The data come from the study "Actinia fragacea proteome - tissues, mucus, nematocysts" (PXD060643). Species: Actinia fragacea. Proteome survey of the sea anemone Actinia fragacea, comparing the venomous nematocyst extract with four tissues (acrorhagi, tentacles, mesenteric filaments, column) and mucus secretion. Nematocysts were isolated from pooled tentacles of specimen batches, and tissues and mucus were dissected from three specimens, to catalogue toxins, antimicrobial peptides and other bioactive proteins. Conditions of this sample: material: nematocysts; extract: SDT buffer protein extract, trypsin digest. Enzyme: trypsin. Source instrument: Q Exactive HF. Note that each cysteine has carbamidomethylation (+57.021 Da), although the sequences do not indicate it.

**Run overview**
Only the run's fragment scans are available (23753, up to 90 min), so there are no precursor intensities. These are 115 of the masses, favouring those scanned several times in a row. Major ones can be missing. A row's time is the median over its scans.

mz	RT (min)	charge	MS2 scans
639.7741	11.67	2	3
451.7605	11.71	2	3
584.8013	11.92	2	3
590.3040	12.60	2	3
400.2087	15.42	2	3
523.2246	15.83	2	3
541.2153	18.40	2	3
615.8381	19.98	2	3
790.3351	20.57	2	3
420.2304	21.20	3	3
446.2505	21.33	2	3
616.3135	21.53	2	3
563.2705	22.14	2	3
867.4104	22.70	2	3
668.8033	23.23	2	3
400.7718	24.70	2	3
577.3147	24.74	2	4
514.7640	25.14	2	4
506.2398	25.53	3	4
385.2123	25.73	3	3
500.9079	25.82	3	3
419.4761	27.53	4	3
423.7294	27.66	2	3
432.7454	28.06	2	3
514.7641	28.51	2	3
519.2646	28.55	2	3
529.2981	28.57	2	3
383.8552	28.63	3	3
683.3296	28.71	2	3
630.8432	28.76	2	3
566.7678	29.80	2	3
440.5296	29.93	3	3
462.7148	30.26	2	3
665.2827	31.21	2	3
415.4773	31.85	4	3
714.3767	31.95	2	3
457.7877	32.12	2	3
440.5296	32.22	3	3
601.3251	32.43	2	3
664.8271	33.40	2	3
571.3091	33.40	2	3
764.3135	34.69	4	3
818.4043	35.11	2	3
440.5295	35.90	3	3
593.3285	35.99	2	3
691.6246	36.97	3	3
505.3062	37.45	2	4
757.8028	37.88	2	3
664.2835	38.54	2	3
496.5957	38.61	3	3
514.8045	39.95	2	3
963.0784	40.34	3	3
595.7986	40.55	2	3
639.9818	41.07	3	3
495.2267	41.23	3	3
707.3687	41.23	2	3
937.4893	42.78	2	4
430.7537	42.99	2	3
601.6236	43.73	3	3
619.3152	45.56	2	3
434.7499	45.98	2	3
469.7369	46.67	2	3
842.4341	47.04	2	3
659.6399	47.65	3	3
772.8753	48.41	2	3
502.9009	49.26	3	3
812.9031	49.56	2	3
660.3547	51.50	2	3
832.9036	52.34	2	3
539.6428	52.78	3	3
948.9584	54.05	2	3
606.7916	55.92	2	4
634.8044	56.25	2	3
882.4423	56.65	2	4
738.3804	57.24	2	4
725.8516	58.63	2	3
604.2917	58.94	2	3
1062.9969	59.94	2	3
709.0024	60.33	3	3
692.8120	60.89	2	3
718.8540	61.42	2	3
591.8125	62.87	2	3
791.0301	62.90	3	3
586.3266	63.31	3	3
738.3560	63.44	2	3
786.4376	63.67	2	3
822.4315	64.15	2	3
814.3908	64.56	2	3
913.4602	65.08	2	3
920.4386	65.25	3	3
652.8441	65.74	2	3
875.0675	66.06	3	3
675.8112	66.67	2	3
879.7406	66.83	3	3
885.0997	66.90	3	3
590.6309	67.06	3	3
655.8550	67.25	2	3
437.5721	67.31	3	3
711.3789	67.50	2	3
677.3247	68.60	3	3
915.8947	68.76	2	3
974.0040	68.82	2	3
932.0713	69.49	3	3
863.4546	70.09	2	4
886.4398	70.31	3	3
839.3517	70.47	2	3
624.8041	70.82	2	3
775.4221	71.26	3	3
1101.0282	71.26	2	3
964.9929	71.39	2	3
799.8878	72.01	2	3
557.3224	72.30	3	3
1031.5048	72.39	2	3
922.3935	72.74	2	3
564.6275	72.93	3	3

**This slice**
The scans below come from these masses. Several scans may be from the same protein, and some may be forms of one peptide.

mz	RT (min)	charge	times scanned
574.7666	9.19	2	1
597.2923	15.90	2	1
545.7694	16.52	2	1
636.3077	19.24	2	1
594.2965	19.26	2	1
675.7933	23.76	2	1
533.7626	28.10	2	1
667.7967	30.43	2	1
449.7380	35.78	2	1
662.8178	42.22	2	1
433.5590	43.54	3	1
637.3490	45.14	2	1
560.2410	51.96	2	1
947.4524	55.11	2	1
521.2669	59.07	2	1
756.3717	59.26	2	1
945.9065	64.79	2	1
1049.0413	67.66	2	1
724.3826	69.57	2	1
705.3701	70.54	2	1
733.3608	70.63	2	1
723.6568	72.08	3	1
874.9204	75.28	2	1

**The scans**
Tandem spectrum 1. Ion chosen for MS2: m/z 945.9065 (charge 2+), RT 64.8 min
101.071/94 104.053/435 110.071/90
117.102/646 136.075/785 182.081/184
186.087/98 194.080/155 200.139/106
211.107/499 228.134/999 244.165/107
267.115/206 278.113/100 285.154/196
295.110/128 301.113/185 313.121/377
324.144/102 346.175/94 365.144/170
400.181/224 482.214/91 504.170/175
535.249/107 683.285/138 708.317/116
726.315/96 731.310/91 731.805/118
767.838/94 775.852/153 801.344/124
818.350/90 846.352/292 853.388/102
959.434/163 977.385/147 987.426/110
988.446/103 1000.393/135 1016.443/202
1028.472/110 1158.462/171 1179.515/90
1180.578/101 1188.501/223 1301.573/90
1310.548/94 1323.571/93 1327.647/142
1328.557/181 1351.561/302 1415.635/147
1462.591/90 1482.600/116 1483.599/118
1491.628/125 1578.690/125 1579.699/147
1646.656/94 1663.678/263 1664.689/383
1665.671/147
Peak assignments: no ion series assigned
Interpretation: unidentified

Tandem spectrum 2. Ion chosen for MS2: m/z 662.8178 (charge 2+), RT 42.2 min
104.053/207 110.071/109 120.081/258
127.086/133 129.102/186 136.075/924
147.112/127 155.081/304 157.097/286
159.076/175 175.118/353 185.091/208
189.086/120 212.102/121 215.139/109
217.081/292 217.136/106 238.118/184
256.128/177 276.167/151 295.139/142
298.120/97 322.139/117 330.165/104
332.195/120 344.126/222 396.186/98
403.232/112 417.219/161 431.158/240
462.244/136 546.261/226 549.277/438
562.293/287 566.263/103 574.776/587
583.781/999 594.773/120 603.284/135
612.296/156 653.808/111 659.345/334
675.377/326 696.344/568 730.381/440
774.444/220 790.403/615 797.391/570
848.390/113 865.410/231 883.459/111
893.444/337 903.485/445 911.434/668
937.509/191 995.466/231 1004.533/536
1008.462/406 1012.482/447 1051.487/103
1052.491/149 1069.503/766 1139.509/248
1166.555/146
Peak assignments:
m/z 175.12: y1+ +R
m/z 276.17: y2+ +T
m/z 462.24: y3+ +W
m/z 549.28: y4+ +S
m/z 696.34: y5+ +F
m/z 797.39: y6+ +T
m/z 911.43: y7+ +N
m/z 1012.48: y8+ +T
m/z 1069.50: y9+ +G
m/z 1166.56: y10+ +P
m/z 583.78: y10++
m/z 612.30: y11++ +G
m/z 159.08: b2+ +TG
m/z 256.13: b3+ +P
m/z 1051.49: y9-H2O+
m/z 574.78: y10-H2O++
m/z 603.28: y11-H2O++
m/z 238.12: b3-H2O+
m/z 295.14: b4-H2O+
m/z 396.19: b5-H2O+
m/z 653.81: prec-H2O++
m/z 127.09: int GP-CO
m/z 155.08: int GP
m/z 212.10: int GPG
m/z 120.08: imm. F
Interpretation: TGPGTNTFSWTR
How sure: 99%
Likely co-fragmented peptide: TGYTLDITTGQR (2+), giving b3+ 322.14, y5+ 562.29, y6+ 675.38, y7+ 790.40, y8+ 903.49, y9+ 1004.53

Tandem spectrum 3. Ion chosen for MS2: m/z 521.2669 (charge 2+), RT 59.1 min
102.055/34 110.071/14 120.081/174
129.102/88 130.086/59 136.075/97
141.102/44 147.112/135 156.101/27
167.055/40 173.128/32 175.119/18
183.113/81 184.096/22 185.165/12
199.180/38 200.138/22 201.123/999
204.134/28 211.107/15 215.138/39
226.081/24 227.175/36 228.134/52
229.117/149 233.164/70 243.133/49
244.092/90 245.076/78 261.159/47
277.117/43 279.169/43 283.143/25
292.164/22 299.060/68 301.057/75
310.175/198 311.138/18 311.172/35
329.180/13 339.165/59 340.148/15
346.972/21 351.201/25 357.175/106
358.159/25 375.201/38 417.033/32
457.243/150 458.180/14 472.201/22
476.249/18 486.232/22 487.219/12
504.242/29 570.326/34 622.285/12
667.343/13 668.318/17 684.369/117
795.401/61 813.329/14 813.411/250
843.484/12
Peak assignments:
m/z 147.11: y1+ +K
m/z 310.18: y2+ +Y
m/z 457.24: y3+ +F
m/z 570.33: y4+ +I
m/z 684.37: y5+ +N
m/z 813.41: y6+ +E
m/z 229.12: b2+ +DL
m/z 358.16: b3+ +E
m/z 472.20: b4+ +N
m/z 129.10: y1-H2O+
m/z 130.09: y1-NH3+
m/z 292.16: y2-H2O+
m/z 667.34: y5-NH3+
m/z 795.40: y6-H2O+
m/z 211.11: b2-H2O+
m/z 340.15: b3-H2O+
m/z 201.12: a2+
m/z 200.14: int NI-CO
m/z 215.14: int LE-CO
m/z 226.08: int EN-H2O
m/z 228.13: int NI
m/z 233.16: int IF-CO
m/z 243.13: int LE
m/z 244.09: int EN
m/z 261.16: int IF
m/z 283.14: int FY-CO
m/z 311.14: int FY
m/z 339.17: int LEN-H2O
m/z 357.18: int LEN
m/z 375.20: int NIF
m/z 504.24: int ENIF
m/z 102.06: imm. E
m/z 120.08: imm. F
m/z 136.08: imm. Y
Interpretation: DLENIFYK
How sure: 99%

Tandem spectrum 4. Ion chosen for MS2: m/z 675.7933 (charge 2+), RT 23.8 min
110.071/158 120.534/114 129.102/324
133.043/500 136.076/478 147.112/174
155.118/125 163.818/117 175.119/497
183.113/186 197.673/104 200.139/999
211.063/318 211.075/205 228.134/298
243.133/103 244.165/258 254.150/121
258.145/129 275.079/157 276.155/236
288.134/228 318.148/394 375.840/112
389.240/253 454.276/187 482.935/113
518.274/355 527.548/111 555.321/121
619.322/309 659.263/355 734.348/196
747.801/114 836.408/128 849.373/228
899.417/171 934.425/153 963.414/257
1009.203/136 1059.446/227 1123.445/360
Peak assignments:
m/z 175.12: y1+ +R
m/z 518.27: y4+ +PM[+15.9949]V
m/z 619.32: y5+ +T
m/z 734.35: y6+ +D
m/z 849.37: y7+ +D
m/z 963.41: y8+ +N
m/z 1123.45: y9+ +C
m/z 228.13: b2+ +NL
m/z 454.28: y4-CH4SO+
m/z 555.32: y5-CH4SO+
m/z 899.42: y8-CH4SO+
m/z 1059.45: y9-CH4SO+
m/z 200.14: a2+
m/z 133.04: imm. C(cam)
Interpretation: NLCNDDTPM[+15.9949]VR
How sure: 99%

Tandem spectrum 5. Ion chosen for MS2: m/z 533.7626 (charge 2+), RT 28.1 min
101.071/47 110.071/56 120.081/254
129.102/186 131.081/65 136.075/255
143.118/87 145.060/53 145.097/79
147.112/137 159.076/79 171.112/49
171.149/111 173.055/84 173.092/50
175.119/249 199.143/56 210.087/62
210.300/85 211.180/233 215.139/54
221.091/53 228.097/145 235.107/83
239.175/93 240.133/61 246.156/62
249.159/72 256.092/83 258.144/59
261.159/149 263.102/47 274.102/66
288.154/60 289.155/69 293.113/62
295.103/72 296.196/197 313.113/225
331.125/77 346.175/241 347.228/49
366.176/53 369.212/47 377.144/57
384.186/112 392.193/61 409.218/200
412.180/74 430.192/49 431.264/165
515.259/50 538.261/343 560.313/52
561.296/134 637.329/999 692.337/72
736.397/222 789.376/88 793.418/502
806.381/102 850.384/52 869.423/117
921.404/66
Peak assignments:
m/z 175.12: y1+ +R
m/z 246.16: y2+ +A
m/z 409.22: y3+ +Y
m/z 538.26: y4+ +E
m/z 637.33: y5+ +V
m/z 736.40: y6+ +V
m/z 793.42: y7+ +G
m/z 173.06: b2+ +DG
m/z 274.10: b3+ +T
m/z 331.13: b4+ +G
m/z 430.19: b5+ +V
m/z 392.19: y3-NH3+
m/z 256.09: b3-H2O+
m/z 313.11: b4-H2O+
m/z 412.18: b5-H2O+
m/z 145.06: a2+
m/z 131.08: int GT-CO
m/z 159.08: int GT
m/z 171.15: int VV-CO
m/z 199.14: int VV
m/z 235.11: int YA
m/z 240.13: int TGV-H2O
m/z 258.14: int TGV
m/z 293.11: int EY
m/z 136.08: imm. Y
Interpretation: DGTGVVEYAR
How sure: 99%
Likely co-fragmented peptide: FDNMSEVAR (2+), giving b2+ 263.10, b3+ 377.14, y5+ 561.30, y6+ 692.34, y7+ 806.38, y8+ 921.40

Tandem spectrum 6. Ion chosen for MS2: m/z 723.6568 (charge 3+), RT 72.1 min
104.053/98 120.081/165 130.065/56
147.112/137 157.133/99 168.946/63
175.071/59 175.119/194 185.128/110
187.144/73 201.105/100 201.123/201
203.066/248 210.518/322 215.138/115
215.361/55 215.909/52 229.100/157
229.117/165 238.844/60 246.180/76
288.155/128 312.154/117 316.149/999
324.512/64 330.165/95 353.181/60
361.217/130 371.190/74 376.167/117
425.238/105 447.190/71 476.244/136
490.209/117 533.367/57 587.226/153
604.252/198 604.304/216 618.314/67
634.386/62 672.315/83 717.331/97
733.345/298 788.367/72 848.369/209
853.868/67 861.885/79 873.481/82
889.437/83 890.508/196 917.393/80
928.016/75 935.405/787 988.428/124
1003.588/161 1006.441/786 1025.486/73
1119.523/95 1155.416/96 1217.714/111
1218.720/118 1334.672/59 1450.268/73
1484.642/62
Peak assignments:
m/z 175.12: y1+ +R
m/z 361.22: y3+ +SV
m/z 476.24: y4+ +D
m/z 604.30: y5+ +Q
m/z 733.35: y6+ +E
m/z 848.37: y7+ +D
m/z 935.41: y8+ +S
m/z 1006.44: y9+ +A
m/z 1119.52: y10+ +L
m/z 861.89: y15++
m/z 203.07: b2+ +SD
m/z 316.15: b3+ +L
m/z 447.19: b4+ +M
m/z 917.39: y8-H2O+
m/z 988.43: y9-H2O+
m/z 175.07: a2+
m/z 288.16: a3+
m/z 157.13: int LA-CO
m/z 185.13: int LA
m/z 201.11: int MP-CO
m/z 201.12: int DL-CO
m/z 229.10: int MP
m/z 229.12: int DL
m/z 376.17: int PMF
m/z 490.21: int PMFN
m/z 604.25: int PMFNN
m/z 104.05: imm. M
m/z 120.08: imm. F
Interpretation: SDLMPMFNNLASDEQDSVR
How sure: 99%

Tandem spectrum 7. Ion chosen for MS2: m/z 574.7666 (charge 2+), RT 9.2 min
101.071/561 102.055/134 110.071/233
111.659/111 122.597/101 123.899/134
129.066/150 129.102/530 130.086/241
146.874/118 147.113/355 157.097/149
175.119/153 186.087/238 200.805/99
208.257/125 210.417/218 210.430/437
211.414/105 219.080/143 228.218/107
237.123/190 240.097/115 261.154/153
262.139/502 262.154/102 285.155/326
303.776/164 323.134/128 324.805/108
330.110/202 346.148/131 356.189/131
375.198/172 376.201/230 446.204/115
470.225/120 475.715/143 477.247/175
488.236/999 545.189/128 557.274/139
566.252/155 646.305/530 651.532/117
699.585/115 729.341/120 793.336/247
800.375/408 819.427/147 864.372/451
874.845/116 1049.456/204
Peak assignments:
m/z 147.11: y1+ +K
m/z 262.14: y2+ +D
m/z 488.24: y4+ +PE
m/z 646.31: y6+ +AS
m/z 793.34: y7+ +M[+15.9949]
m/z 864.37: y8+ +A
m/z 1049.46: y10+ +GQ
m/z 157.10: b2+ +VG
m/z 285.16: b3+ +Q
m/z 356.19: b4+ +A
m/z 130.09: y1-NH3+
m/z 470.23: y4-H2O+
m/z 729.34: y7-CH4SO+
m/z 800.38: y8-CH4SO+
m/z 129.10: a2+
m/z 566.25: prec-NH3++
m/z 186.09: int GQ
m/z 219.08: int AM[+15.9949]
m/z 101.07: imm. Q
m/z 102.06: imm. E
Interpretation: VGQAM[+15.9949]ASPEDK
How sure: 99%

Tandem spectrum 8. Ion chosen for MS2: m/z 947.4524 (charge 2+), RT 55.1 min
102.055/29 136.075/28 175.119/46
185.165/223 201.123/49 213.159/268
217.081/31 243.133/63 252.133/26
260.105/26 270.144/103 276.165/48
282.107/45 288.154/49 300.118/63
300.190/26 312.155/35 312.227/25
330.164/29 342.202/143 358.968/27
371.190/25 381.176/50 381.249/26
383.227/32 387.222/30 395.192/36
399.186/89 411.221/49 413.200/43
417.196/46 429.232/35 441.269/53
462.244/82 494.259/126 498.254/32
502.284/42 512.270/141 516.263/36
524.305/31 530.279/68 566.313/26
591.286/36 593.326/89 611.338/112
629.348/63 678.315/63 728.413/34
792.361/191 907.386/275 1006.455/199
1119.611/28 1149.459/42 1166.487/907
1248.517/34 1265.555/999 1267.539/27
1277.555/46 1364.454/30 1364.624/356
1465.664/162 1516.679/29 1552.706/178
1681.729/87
Peak assignments:
m/z 175.12: y1+ +R
m/z 276.17: y2+ +T
m/z 462.24: y3+ +W
m/z 591.29: y4+ +E
m/z 678.32: y5+ +S
m/z 792.36: y6+ +N
m/z 907.39: y7+ +D
m/z 1006.46: y8+ +V
m/z 1166.49: y9+ +C
m/z 1265.56: y10+ +V
m/z 1364.62: y11+ +V
m/z 1465.66: y12+ +T
m/z 1552.71: y13+ +S
m/z 1681.73: y14+ +E
m/z 213.16: b2+ +VL
m/z 342.20: b3+ +E
m/z 429.23: b4+ +S
m/z 530.28: b5+ +T
m/z 629.35: b6+ +V
m/z 728.41: b7+ +V
m/z 1149.46: y9-NH3+
m/z 1248.52: y10-NH3+
m/z 411.22: b4-H2O+
m/z 512.27: b5-H2O+
m/z 611.34: b6-H2O+
m/z 185.17: a2+
m/z 502.28: a5+
m/z 201.12: int TV
m/z 217.08: int ES
m/z 243.13: int LE
m/z 260.11: int VC
m/z 270.14: int STV-H2O
m/z 288.15: int STV
m/z 300.19: int TVV
m/z 312.16: int LES-H2O
m/z 330.16: int LES
m/z 387.22: int STVV
m/z 417.20: int ESTV
m/z 102.06: imm. E
Interpretation: VLESTVVCVDNSEWTR
How sure: 99%

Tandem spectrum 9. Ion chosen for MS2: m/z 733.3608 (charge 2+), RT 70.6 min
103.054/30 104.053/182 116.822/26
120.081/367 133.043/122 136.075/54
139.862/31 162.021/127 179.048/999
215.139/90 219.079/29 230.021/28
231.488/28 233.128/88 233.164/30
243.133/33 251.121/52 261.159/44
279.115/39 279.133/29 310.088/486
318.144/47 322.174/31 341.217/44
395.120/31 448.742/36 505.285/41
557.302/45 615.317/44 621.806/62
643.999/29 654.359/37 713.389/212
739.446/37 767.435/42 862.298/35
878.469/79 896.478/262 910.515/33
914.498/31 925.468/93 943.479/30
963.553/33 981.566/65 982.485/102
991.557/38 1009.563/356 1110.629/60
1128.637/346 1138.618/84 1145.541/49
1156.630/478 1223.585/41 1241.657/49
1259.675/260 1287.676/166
Peak assignments:
m/z 179.05: y1+ +C
m/z 310.09: y2+ +M
m/z 1223.59: y10+
m/z 243.13: b2+ +EL
m/z 557.30: b5+ +GTR
m/z 654.36: b6+ +P
m/z 767.44: b7+ +I
m/z 896.48: b8+ +E
m/z 448.74: b8++
m/z 1009.56: b9+ +L
m/z 505.29: b9++
m/z 1156.63: b10+ +F
m/z 1287.68: b11+ +M
m/z 878.47: b8-H2O+
m/z 991.56: b9-H2O+
m/z 1138.62: b10-H2O+
m/z 215.14: a2+
m/z 739.45: a7+
m/z 981.57: a9+
m/z 1128.64: a10+
m/z 1259.68: a11+
m/z 233.16: int LF-CO
m/z 251.12: int FM-CO
m/z 261.16: int LF
m/z 279.12: int FM
m/z 104.05: imm. M
m/z 120.08: imm. F
m/z 133.04: imm. C(cam)
Interpretation: ELGTRPIELFMC
How sure: 99%

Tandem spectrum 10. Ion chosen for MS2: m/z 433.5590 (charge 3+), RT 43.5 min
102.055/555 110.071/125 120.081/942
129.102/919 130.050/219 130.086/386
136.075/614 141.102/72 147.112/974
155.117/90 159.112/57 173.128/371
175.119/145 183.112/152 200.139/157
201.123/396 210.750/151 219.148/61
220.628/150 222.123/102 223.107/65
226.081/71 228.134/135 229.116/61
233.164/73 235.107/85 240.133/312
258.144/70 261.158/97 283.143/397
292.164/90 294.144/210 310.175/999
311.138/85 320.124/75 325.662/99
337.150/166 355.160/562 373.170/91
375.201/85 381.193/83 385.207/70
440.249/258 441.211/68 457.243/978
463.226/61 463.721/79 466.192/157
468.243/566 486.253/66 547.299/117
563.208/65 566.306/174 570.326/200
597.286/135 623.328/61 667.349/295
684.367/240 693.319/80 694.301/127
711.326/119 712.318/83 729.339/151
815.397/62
Against scan 3, this peptide measures about 257.14 Da heavier. Recurring here: that scan's y1+, y2+, y3+, y4+ and y5+. Moved by the same mass: scan 3's b2+ to 486.25 (b4+ here), b4+ to 729.34 (b6+ here).
Peak assignments:
m/z 147.11: y1+ +K
m/z 310.18: y2+ +Y
m/z 457.24: y3+ +F
m/z 570.33: y4+ +I
m/z 684.37: y5+ +N
m/z 258.14: b2+ +EK
m/z 373.17: b3+ +D
m/z 486.25: b4+ +L
m/z 729.34: b6+ +EN
m/z 129.10: y1-H2O+
m/z 130.09: y1-NH3+
m/z 292.16: y2-H2O+
m/z 240.13: b2-H2O+
m/z 355.16: b3-H2O+
m/z 468.24: b4-H2O+
m/z 597.29: b5-H2O+
m/z 711.33: b6-H2O+
m/z 712.32: b6-NH3+
m/z 102.06: a1+
m/z 200.14: int NI-CO
m/z 201.12: int DL-CO
m/z 228.13: int NI
m/z 229.12: int DL
m/z 233.16: int IF-CO
m/z 261.16: int IF
m/z 283.14: int FY-CO
m/z 311.14: int FY
m/z 375.20: int NIF
m/z 120.08: imm. F
m/z 136.08: imm. Y
Interpretation: EKDLENIFYK
How sure: 99%

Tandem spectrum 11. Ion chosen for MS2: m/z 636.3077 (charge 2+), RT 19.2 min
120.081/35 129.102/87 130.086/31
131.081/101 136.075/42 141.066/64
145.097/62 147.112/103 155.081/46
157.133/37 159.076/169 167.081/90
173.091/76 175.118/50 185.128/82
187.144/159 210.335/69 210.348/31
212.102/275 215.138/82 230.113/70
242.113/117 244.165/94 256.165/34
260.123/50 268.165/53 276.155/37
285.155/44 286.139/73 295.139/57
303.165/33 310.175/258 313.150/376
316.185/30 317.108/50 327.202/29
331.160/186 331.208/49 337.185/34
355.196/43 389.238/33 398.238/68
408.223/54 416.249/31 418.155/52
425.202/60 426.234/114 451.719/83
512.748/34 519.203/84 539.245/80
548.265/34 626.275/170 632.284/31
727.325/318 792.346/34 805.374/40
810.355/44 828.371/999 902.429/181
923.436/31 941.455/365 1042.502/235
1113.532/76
Peak assignments:
m/z 147.11: y1+ +K
m/z 310.18: y2+ +Y
m/z 425.20: y3+ +D
m/z 539.25: y4+ +N
m/z 626.28: y5+ +S
m/z 727.33: y6+ +T
m/z 828.37: y7+ +T
m/z 941.46: y8+ +I
m/z 1042.50: y9+ +T
m/z 1113.53: y10+ +A
m/z 159.08: b2+ +AS
m/z 230.11: b3+ +A
m/z 331.16: b4+ +T
m/z 129.10: y1-H2O+
m/z 130.09: y1-NH3+
m/z 810.36: y7-H2O+
m/z 923.44: y8-H2O+
m/z 512.75: y9-H2O++
m/z 548.27: y10-H2O++
m/z 141.07: b2-H2O+
m/z 212.10: b3-H2O+
m/z 313.15: b4-H2O+
m/z 426.23: b5-H2O+
m/z 131.08: a2+
m/z 303.17: a4+
m/z 145.10: int AT-CO
m/z 155.08: int AT-H2O
m/z 173.09: int AT
m/z 187.14: int TI-CO
m/z 215.14: int TI
m/z 242.11: int SAT-H2O
m/z 260.12: int SAT
m/z 316.19: int TIT
m/z 317.11: int SND
m/z 418.16: int TSND
m/z 136.08: imm. Y
Interpretation: ASATITTSNDYK
How sure: 99%

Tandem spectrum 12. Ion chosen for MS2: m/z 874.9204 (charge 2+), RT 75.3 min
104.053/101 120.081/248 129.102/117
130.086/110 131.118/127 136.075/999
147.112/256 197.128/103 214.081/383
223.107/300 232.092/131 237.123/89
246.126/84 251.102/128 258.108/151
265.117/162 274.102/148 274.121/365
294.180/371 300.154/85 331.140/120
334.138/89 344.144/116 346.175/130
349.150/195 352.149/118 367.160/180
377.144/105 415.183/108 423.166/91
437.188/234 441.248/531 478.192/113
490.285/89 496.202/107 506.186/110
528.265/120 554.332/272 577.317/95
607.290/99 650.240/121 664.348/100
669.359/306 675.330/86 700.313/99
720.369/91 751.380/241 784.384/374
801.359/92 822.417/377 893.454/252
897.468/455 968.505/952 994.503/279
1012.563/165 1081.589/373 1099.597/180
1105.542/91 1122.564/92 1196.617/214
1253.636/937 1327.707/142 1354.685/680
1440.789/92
Peak assignments:
m/z 147.11: y1+ +K
m/z 294.18: y2+ +F
m/z 441.25: y3+ +F
m/z 554.33: y4+ +I
m/z 669.36: y5+ +D
m/z 784.38: y6+ +D
m/z 897.47: y7+ +L
m/z 968.51: y8+ +A
m/z 1081.59: y9+ +I
m/z 1196.62: y10+ +D
m/z 1253.64: y11+ +G
m/z 1354.69: y12+ +T
m/z 232.09: b3+ +GSS
m/z 496.20: b5+ +YT
m/z 129.10: y1-H2O+
m/z 130.09: y1-NH3+
m/z 214.08: b3-H2O+
m/z 377.14: b4-H2O+
m/z 478.19: b5-H2O+
m/z 650.24: b7-H2O+
m/z 223.11: int SY-CO
m/z 237.12: int YT-CO
m/z 251.10: int SY
m/z 265.12: int YT
m/z 274.10: int TGD
m/z 300.15: int DIA
m/z 334.14: int SYT-H2O
m/z 344.14: int LDD
m/z 352.15: int SYT
m/z 415.18: int ALDD
m/z 120.08: imm. F
m/z 136.08: imm. Y
Interpretation: GSSYTGDIALDDIFFK
How sure: 99%

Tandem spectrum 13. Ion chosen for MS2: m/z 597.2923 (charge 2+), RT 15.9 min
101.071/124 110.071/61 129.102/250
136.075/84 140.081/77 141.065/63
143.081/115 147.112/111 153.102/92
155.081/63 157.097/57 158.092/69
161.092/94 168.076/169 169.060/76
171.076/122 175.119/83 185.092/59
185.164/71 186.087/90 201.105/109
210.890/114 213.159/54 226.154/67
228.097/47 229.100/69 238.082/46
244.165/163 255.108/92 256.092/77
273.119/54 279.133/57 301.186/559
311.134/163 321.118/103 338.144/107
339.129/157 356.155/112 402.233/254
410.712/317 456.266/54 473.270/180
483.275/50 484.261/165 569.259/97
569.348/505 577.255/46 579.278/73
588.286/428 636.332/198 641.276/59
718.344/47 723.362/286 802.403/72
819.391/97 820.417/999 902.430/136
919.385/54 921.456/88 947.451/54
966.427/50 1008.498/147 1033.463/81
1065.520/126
Peak assignments:
m/z 147.11: y1+ +K
m/z 244.17: y2+ +P
m/z 301.19: y3+ +G
m/z 402.23: y4+ +T
m/z 473.27: y5+ +A
m/z 636.33: y6+ +Y
m/z 723.36: y7+ +S
m/z 820.42: y8+ +P
m/z 410.71: y8++
m/z 921.46: y9+ +T
m/z 1008.50: y10+ +S
m/z 1065.52: y11+ +G
m/z 186.09: b2+ +QG
m/z 273.12: b3+ +S
m/z 129.10: y1-H2O+
m/z 226.15: y2-H2O+
m/z 802.40: y8-H2O+
m/z 168.08: b2-H2O+
m/z 169.06: b2-NH3+
m/z 255.11: b3-H2O+
m/z 256.09: b3-NH3+
m/z 356.16: b4-H2O+
m/z 101.07: a1+
m/z 158.09: a2+
m/z 588.29: prec-H2O++
m/z 155.08: int GP
m/z 157.10: int PS-CO
m/z 185.09: int PS
m/z 577.26: int PSYATG
m/z 136.08: imm. Y
Interpretation: QGSTPSYATGPK
How sure: 99%

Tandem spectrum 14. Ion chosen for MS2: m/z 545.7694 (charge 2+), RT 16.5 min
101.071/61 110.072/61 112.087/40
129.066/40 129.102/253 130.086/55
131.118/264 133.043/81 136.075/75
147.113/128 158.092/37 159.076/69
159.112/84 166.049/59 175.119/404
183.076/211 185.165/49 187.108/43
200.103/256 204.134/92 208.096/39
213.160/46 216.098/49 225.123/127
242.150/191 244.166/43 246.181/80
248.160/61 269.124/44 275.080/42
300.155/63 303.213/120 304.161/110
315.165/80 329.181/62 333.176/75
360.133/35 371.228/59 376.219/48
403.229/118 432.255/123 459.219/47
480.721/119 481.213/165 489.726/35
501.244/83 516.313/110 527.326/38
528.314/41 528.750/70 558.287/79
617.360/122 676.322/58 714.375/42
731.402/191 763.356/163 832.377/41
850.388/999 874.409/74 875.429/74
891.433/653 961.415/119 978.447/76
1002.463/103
Peak assignments:
m/z 175.12: y1+ +R
m/z 304.16: y2+ +E
m/z 403.23: y3+ +V
m/z 516.31: y4+ +L
m/z 617.36: y5+ +T
m/z 731.40: y6+ +N
m/z 891.43: y7+ +C
m/z 200.10: b2+ +AQ
m/z 360.13: b3+ +C
m/z 158.09: y1-NH3+
m/z 714.38: y6-NH3+
m/z 874.41: y7-NH3+
m/z 1002.46: y8-NH3+
m/z 501.24: y8-H2O++
m/z 183.08: b2-NH3+
m/z 329.18: int NTL
m/z 101.07: imm. Q
m/z 112.09: imm. R-NH3
m/z 133.04: imm. C(cam)
Interpretation: AQCNTLVER
How sure: 99%

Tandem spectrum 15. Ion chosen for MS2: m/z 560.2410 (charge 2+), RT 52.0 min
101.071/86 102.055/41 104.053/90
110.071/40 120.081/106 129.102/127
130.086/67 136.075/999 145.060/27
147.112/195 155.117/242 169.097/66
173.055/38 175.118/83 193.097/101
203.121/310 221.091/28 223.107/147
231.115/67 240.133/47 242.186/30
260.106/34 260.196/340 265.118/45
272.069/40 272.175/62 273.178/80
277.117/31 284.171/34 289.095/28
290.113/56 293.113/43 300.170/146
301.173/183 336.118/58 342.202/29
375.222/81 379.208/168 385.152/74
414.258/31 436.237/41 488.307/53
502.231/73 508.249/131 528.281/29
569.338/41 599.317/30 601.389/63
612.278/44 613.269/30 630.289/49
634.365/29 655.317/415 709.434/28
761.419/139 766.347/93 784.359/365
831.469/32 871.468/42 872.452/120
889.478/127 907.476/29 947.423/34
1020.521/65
Peak assignments:
m/z 175.12: y1+ +R
m/z 379.21: y3+ +GF
m/z 508.25: y4+ +E
m/z 655.32: y5+ +F
m/z 784.36: y6+ +E
m/z 947.42: y7+ +Y
m/z 173.06: b2+ +DG
m/z 336.12: b3+ +Y
m/z 766.35: y6-H2O+
m/z 145.06: a2+
m/z 102.06: imm. E
m/z 120.08: imm. F
m/z 136.08: imm. Y
Interpretation: DGYEFEGFR
How sure: 99%

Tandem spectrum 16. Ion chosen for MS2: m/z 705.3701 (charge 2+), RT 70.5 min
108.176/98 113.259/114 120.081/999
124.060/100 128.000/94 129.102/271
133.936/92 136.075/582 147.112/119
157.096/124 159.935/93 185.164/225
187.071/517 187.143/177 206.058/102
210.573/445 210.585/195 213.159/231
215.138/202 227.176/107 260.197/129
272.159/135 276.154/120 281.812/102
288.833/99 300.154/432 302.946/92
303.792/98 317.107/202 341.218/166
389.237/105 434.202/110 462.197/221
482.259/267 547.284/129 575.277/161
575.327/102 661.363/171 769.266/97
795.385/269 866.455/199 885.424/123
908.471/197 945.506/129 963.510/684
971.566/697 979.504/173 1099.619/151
Peak assignments:
m/z 260.20: y2+ +KI
m/z 389.24: y3+ +E
m/z 866.46: y7+
m/z 963.51: y8+ +P
m/z 482.26: y8++
m/z 187.07: b2+ +EG
m/z 300.15: b3+ +L
m/z 945.51: y8-H2O+
m/z 547.28: y9-NH3++
m/z 272.16: a3+
m/z 462.20: int PSNY
m/z 575.28: int PSNYI
m/z 120.08: imm. F
m/z 136.08: imm. Y
Interpretation: EGLFPSNYIEKI
How sure: 99%

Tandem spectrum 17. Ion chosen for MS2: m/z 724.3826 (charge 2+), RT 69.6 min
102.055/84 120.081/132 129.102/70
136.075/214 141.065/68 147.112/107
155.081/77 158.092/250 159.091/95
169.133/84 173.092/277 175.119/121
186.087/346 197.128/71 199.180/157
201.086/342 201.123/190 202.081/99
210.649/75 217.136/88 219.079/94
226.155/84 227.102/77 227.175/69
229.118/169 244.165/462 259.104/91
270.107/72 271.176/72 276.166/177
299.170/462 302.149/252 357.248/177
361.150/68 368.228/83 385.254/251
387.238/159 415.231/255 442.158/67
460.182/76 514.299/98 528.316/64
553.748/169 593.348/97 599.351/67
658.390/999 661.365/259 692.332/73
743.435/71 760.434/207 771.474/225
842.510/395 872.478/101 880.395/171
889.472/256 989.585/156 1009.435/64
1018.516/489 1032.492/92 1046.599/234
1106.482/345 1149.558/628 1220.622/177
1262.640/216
Peak assignments:
m/z 147.11: y1+ +K
m/z 244.17: y2+ +P
m/z 357.25: y3+ +L
m/z 658.39: y6+ +PGF
m/z 771.47: y7+ +L
m/z 842.51: y8+ +A
m/z 989.59: y9+ +F
m/z 1046.60: y10+ +G
m/z 201.09: b2+ +AE
m/z 129.10: y1-H2O+
m/z 226.16: y2-H2O+
m/z 270.11: b3-H2O+
m/z 442.16: b5-NH3+
m/z 173.09: a2+
m/z 259.10: int SNG
m/z 302.15: int PGF
m/z 415.23: int LPGF
m/z 102.06: imm. E
m/z 120.08: imm. F
Interpretation: AESNGFALPGFLPK
How sure: 99%
Likely co-fragmented peptide: NALMEEVFEPIR (2+), giving y1+ 175.12, b2+ 186.09, b3+ 299.17, y3+ 385.25, y4+ 514.30, y5+ 661.37, y6+ 760.43, y7+ 889.47, y8+ 1018.52, y9+ 1149.56, y10+ 1262.64

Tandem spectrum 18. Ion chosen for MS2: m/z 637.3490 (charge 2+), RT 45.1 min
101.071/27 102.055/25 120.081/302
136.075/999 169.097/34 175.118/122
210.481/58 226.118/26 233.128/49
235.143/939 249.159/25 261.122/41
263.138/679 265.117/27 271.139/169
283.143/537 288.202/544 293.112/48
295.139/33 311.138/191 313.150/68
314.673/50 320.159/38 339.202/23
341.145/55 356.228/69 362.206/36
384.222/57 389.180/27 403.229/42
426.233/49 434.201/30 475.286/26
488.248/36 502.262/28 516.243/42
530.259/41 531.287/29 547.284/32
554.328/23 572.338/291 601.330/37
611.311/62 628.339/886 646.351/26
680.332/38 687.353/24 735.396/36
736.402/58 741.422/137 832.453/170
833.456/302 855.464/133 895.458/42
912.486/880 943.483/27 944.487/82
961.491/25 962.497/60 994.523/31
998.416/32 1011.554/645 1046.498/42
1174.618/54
Peak assignments:
m/z 175.12: y1+ +R
m/z 288.20: y2+ +I
m/z 403.23: y3+ +D
m/z 531.29: y4+ +Q
m/z 628.34: y5+ +P
m/z 314.67: y5++
m/z 741.42: y6+ +L
m/z 855.46: y7+ +N
m/z 912.49: y8+ +G
m/z 1011.55: y9+ +V
m/z 1174.62: y10+ +Y
m/z 263.14: b2+ +VY
m/z 362.21: b3+ +V
m/z 646.35: b6+ +GNL
m/z 611.31: y5-NH3+
m/z 895.46: y8-NH3+
m/z 994.52: y9-NH3+
m/z 516.24: b5-NH3+
m/z 235.14: a2+
m/z 226.12: int PQ
m/z 271.14: int VGN
m/z 320.16: int YVG
m/z 339.20: int LPQ
m/z 341.15: int PQD
m/z 384.22: int VGNL
m/z 434.20: int YVGN
m/z 101.07: imm. Q
m/z 136.08: imm. Y
Interpretation: VYVGNLPQDIR
How sure: 99%
Likely co-fragmented peptide: FYEPYPSQLK (2+), giving b2+ 311.14, y4+ 475.29, y5+ 572.34, y6+ 735.40, y7+ 832.45, y8+ 961.49

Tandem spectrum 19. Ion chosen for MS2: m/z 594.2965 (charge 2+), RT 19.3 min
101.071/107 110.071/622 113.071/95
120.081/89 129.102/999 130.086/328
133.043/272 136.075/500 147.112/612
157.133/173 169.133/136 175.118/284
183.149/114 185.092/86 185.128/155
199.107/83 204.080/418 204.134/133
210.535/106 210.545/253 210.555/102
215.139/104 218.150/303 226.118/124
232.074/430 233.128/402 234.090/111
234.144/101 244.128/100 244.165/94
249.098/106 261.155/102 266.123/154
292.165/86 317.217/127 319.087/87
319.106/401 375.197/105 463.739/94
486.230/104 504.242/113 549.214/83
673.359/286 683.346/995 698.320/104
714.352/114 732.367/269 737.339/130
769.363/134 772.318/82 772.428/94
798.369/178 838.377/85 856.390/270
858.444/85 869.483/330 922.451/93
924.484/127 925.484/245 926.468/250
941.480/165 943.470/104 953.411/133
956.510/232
Peak assignments:
m/z 147.11: y1+ +K
m/z 261.16: y2+ +N
m/z 375.20: y3+ +N
m/z 673.36: y6+ +GLQ
m/z 772.43: y7+ +V
m/z 869.48: y8+ +P
m/z 956.51: y9+ +S
m/z 232.07: b2+ +CA
m/z 319.11: b3+ +S
m/z 129.10: y1-H2O+
m/z 130.09: y1-NH3+
m/z 244.13: y2-NH3+
m/z 486.23: y4-NH3+
m/z 133.04: a1+
m/z 204.08: a2+
m/z 101.07: imm. Q
Interpretation: CASPVGLQNNK
How sure: 99%

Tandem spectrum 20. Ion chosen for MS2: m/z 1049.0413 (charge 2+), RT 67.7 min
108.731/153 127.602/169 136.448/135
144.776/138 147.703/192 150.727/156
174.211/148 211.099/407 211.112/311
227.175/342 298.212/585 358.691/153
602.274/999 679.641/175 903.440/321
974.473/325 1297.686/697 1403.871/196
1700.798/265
Peak assignments:
m/z 602.27: y5+
m/z 903.44: y8+ +STL
m/z 974.47: y9+ +A
m/z 1297.69: y12+ +PLI
m/z 1700.80: y15+ +ENC
m/z 227.18: b2+ +IL
m/z 298.21: b3+ +A
Interpretation: ILAVENCPLIASTLPNEDK
How sure: 90%

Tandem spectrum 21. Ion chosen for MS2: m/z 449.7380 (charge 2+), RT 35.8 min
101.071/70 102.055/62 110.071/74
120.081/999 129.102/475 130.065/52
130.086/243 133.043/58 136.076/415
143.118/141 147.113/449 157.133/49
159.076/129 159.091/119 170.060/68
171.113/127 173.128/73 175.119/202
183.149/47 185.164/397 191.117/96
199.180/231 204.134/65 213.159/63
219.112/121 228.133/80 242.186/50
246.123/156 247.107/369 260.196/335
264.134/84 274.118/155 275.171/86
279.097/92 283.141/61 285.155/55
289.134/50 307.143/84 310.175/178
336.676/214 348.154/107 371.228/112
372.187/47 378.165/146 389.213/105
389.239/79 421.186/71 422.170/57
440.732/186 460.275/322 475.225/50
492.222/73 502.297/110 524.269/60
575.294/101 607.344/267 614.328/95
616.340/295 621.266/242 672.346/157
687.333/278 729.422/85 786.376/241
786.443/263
Peak assignments:
m/z 147.11: y1+ +K
m/z 260.20: y2+ +L
m/z 389.24: y3+ +E
m/z 460.28: y4+ +A
m/z 607.34: y5+ +F
m/z 129.10: y1-H2O+
m/z 130.09: y1-NH3+
m/z 242.19: y2-H2O+
m/z 371.23: y3-H2O+
m/z 274.12: b2-H2O+
m/z 421.19: b3-H2O+
m/z 422.17: b3-NH3+
m/z 492.22: b4-H2O+
m/z 621.27: b5-H2O+
m/z 101.07: a1+
m/z 264.13: a2+
m/z 440.73: prec-H2O++
m/z 348.15: int FAE
m/z 102.06: imm. E
m/z 120.08: imm. F
m/z 136.08: imm. Y
Interpretation: QYFAELK
How sure: 99%

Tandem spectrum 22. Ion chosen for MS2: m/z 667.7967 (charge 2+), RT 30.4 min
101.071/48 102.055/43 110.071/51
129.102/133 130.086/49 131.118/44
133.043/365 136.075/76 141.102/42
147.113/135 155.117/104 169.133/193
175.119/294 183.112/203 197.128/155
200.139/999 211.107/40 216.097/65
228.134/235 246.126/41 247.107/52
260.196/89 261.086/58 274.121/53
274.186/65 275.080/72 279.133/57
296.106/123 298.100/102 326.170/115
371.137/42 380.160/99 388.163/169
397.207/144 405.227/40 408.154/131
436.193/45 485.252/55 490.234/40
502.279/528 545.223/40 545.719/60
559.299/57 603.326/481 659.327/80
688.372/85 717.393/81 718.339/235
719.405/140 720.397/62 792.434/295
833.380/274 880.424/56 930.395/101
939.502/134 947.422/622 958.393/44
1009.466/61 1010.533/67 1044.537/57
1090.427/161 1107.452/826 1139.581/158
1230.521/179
Relative to scan 4, this peptide measures about 15.99 Da lighter. Shared peaks include scan 4's b2+ and y1+. Shifted by that mass: that scan's y4+ to 502.28, y5+ to 603.33, y7+ to 833.38, y8+ to 947.42, y9+ to 1107.45.
Peak assignments:
m/z 175.12: y1+ +R
m/z 274.19: y2+ +V
m/z 405.23: y3+ +M
m/z 502.28: y4+ +P
m/z 603.33: y5+ +T
m/z 833.38: y7+ +DD
m/z 947.42: y8+ +N
m/z 1107.45: y9+ +C
m/z 228.13: b2+ +NL
m/z 388.16: b3+ +C
m/z 485.25: y4-NH3+
m/z 930.40: y8-NH3+
m/z 1090.43: y9-NH3+
m/z 545.22: y9-H2O++
m/z 545.72: y9-NH3++
m/z 211.11: b2-NH3+
m/z 371.14: b3-NH3+
m/z 200.14: a2+
m/z 246.13: int LC-CO
m/z 274.12: int LC
m/z 275.08: int CN
m/z 133.04: imm. C(cam)
Interpretation: NLCNDDTPMVR
How sure: 99%

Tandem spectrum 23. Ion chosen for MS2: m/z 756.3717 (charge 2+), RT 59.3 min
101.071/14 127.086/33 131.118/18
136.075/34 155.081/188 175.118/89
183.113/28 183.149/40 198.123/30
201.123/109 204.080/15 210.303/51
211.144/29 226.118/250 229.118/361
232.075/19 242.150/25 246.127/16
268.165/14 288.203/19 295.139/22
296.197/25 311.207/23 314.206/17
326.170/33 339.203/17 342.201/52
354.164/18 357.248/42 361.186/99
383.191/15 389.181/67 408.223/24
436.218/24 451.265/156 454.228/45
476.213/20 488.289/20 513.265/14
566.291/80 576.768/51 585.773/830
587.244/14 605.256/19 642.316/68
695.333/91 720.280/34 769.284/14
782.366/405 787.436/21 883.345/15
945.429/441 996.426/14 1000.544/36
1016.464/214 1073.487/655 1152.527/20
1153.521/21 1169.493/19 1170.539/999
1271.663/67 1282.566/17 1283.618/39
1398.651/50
Peak assignments:
m/z 175.12: y1+ +R
m/z 288.20: y2+ +I
m/z 451.27: y3+ +Y
m/z 566.29: y4+ +D
m/z 695.33: y5+ +E
m/z 782.37: y6+ +S
m/z 945.43: y7+ +Y
m/z 1016.46: y8+ +A
m/z 1073.49: y9+ +G
m/z 1170.54: y10+ +P
m/z 585.77: y10++
m/z 1283.62: y11+ +L
m/z 642.32: y11++
m/z 1398.65: y12+ +D
m/z 229.12: b2+ +ID
m/z 342.20: b3+ +L
m/z 1152.53: y10-H2O+
m/z 1153.52: y10-NH3+
m/z 576.77: y10-H2O++
m/z 201.12: a2+
m/z 314.21: a3+
m/z 127.09: int PG-CO
m/z 155.08: int PG
m/z 183.15: int LP-CO
m/z 211.14: int LP
m/z 226.12: int PGA
m/z 268.17: int LPG
m/z 326.17: int DLP
m/z 339.20: int LPGA
m/z 383.19: int DLPG
m/z 389.18: int PGAY
m/z 476.21: int PGAYS
m/z 605.26: int PGAYSE
m/z 136.08: imm. Y
Interpretation: IDLPGAYSEDYIR
How sure: 99%

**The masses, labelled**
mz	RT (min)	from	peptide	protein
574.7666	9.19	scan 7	VGQAM[+15.9949]ASPEDK	Dolichyl-diphosphooligosaccharide--protein glycosyltransferase subunit STT3A (A0A6P8IG25)
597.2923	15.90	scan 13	QGSTPSYATGPK	Metalloendopeptidase (A0A6P8H7W8)
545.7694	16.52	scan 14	AQCNTLVER	Unconventional myosin-Ie-like isoform X1 (A0A6P8HFW3)
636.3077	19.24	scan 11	ASATITTSNDYK	Metalloendopeptidase (A0A6P8H7W8)
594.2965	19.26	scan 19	CASPVGLQNNK	Uncharacterized protein LOC116296304 (A0A6P8HUT9)
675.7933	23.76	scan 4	NLCNDDTPM[+15.9949]VR	Serine/threonine-protein phosphatase 2A 65 kDa regulatory subunit A alpha isoform-like (A0A6P8IC47)
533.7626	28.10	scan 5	DGTGVVEYAR	Serine/arginine-rich splicing factor 1B-like (A0A6P8HD20)
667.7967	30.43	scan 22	NLCNDDTPMVR	Serine/threonine-protein phosphatase 2A 65 kDa regulatory subunit A alpha isoform-like (A0A6P8IC47)
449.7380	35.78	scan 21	QYFAELK	Unconventional myosin-Ie-like isoform X1 (A0A6P8HFW3)
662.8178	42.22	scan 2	TGPGTNTFSWTR	Metalloendopeptidase (A0A6P8H7W8)
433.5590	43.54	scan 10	EKDLENIFYK	Serine/arginine-rich splicing factor 1B-like (A0A6P8HD20)
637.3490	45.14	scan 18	VYVGNLPQDIR	Serine/arginine-rich splicing factor 1B-like (A0A6P8HD20)
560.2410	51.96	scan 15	DGYEFEGFR	Serine/arginine-rich splicing factor 1B-like (A0A6P8HD20)
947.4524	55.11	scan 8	VLESTVVCVDNSEWTR	26S proteasome non-ATPase regulatory subunit 4 (A0A6P8I3C8)
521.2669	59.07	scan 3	DLENIFYK	Serine/arginine-rich splicing factor 1B-like (A0A6P8HD20)
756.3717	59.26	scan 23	IDLPGAYSEDYIR	small monomeric GTPase (A0A6P8HWE6)
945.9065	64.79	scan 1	unlabelled	-
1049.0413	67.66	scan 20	ILAVENCPLIASTLPNEDK	Serine/threonine-protein phosphatase 2A 65 kDa regulatory subunit A alpha isoform-like (A0A6P8IC47)
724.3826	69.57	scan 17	AESNGFALPGFLPK	Dolichyl-diphosphooligosaccharide--protein glycosyltransferase subunit STT3A (A0A6P8IG25)
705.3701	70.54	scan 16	EGLFPSNYIEKI	Unconventional myosin-Ie-like isoform X1 (A0A6P8HFW3)
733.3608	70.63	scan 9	ELGTRPIELFMC	small monomeric GTPase (A0A6P8HWE6)
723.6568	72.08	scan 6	SDLMPMFNNLASDEQDSVR	Serine/threonine-protein phosphatase 2A 65 kDa regulatory subunit A alpha isoform-like (A0A6P8IC47)
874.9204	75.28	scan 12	GSSYTGDIALDDIFFK	Metalloendopeptidase (A0A6P8H7W8)

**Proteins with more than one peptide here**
- Scans 2, 11, 12 and 13: 4 peptides of Metalloendopeptidase (LOC116288656, A0A6P8H7W8, Actinia tenebrosa). These scans cover residues 519-530, 538-553, 640-651 and 837-848 of its 988 residues.
- Scans 3, 5, 10, 15 and 18: 5 peptides of Serine/arginine-rich splicing factor 1B-like (LOC116287873, A0A6P8HD20, Actinia tenebrosa). These scans cover residues 11-31, 68-76 and 150-159 of its 234 residues.
- Scans 4, 6, 20 and 22: 3 peptides of Serine/threonine-protein phosphatase 2A 65 kDa regulatory subunit A alpha isoform-like (LOC116298252, A0A6P8IC47, Actinia tenebrosa). These scans cover residues 172-182 and 203-240 of its 586 residues.
- Scans 7 and 17: 2 peptides of Dolichyl-diphosphooligosaccharide--protein glycosyltransferase subunit STT3A (LOC116300817, A0A6P8IG25, Actinia tenebrosa). These scans cover residues 3-16 and 564-574 of its 711 residues.
- Scans 9 and 23: 2 peptides of small monomeric GTPase (LOC116296780, A0A6P8HWE6, Actinia tenebrosa). These scans cover residues 131-143 and 162-173 of its 192 residues.
- Scans 14, 16 and 21: 3 peptides of Unconventional myosin-Ie-like isoform X1 (LOC116292178, A0A6P8HFW3, Actinia tenebrosa). These scans cover residues 563-571, 709-715 and 1839-1850 of its 1850 residues.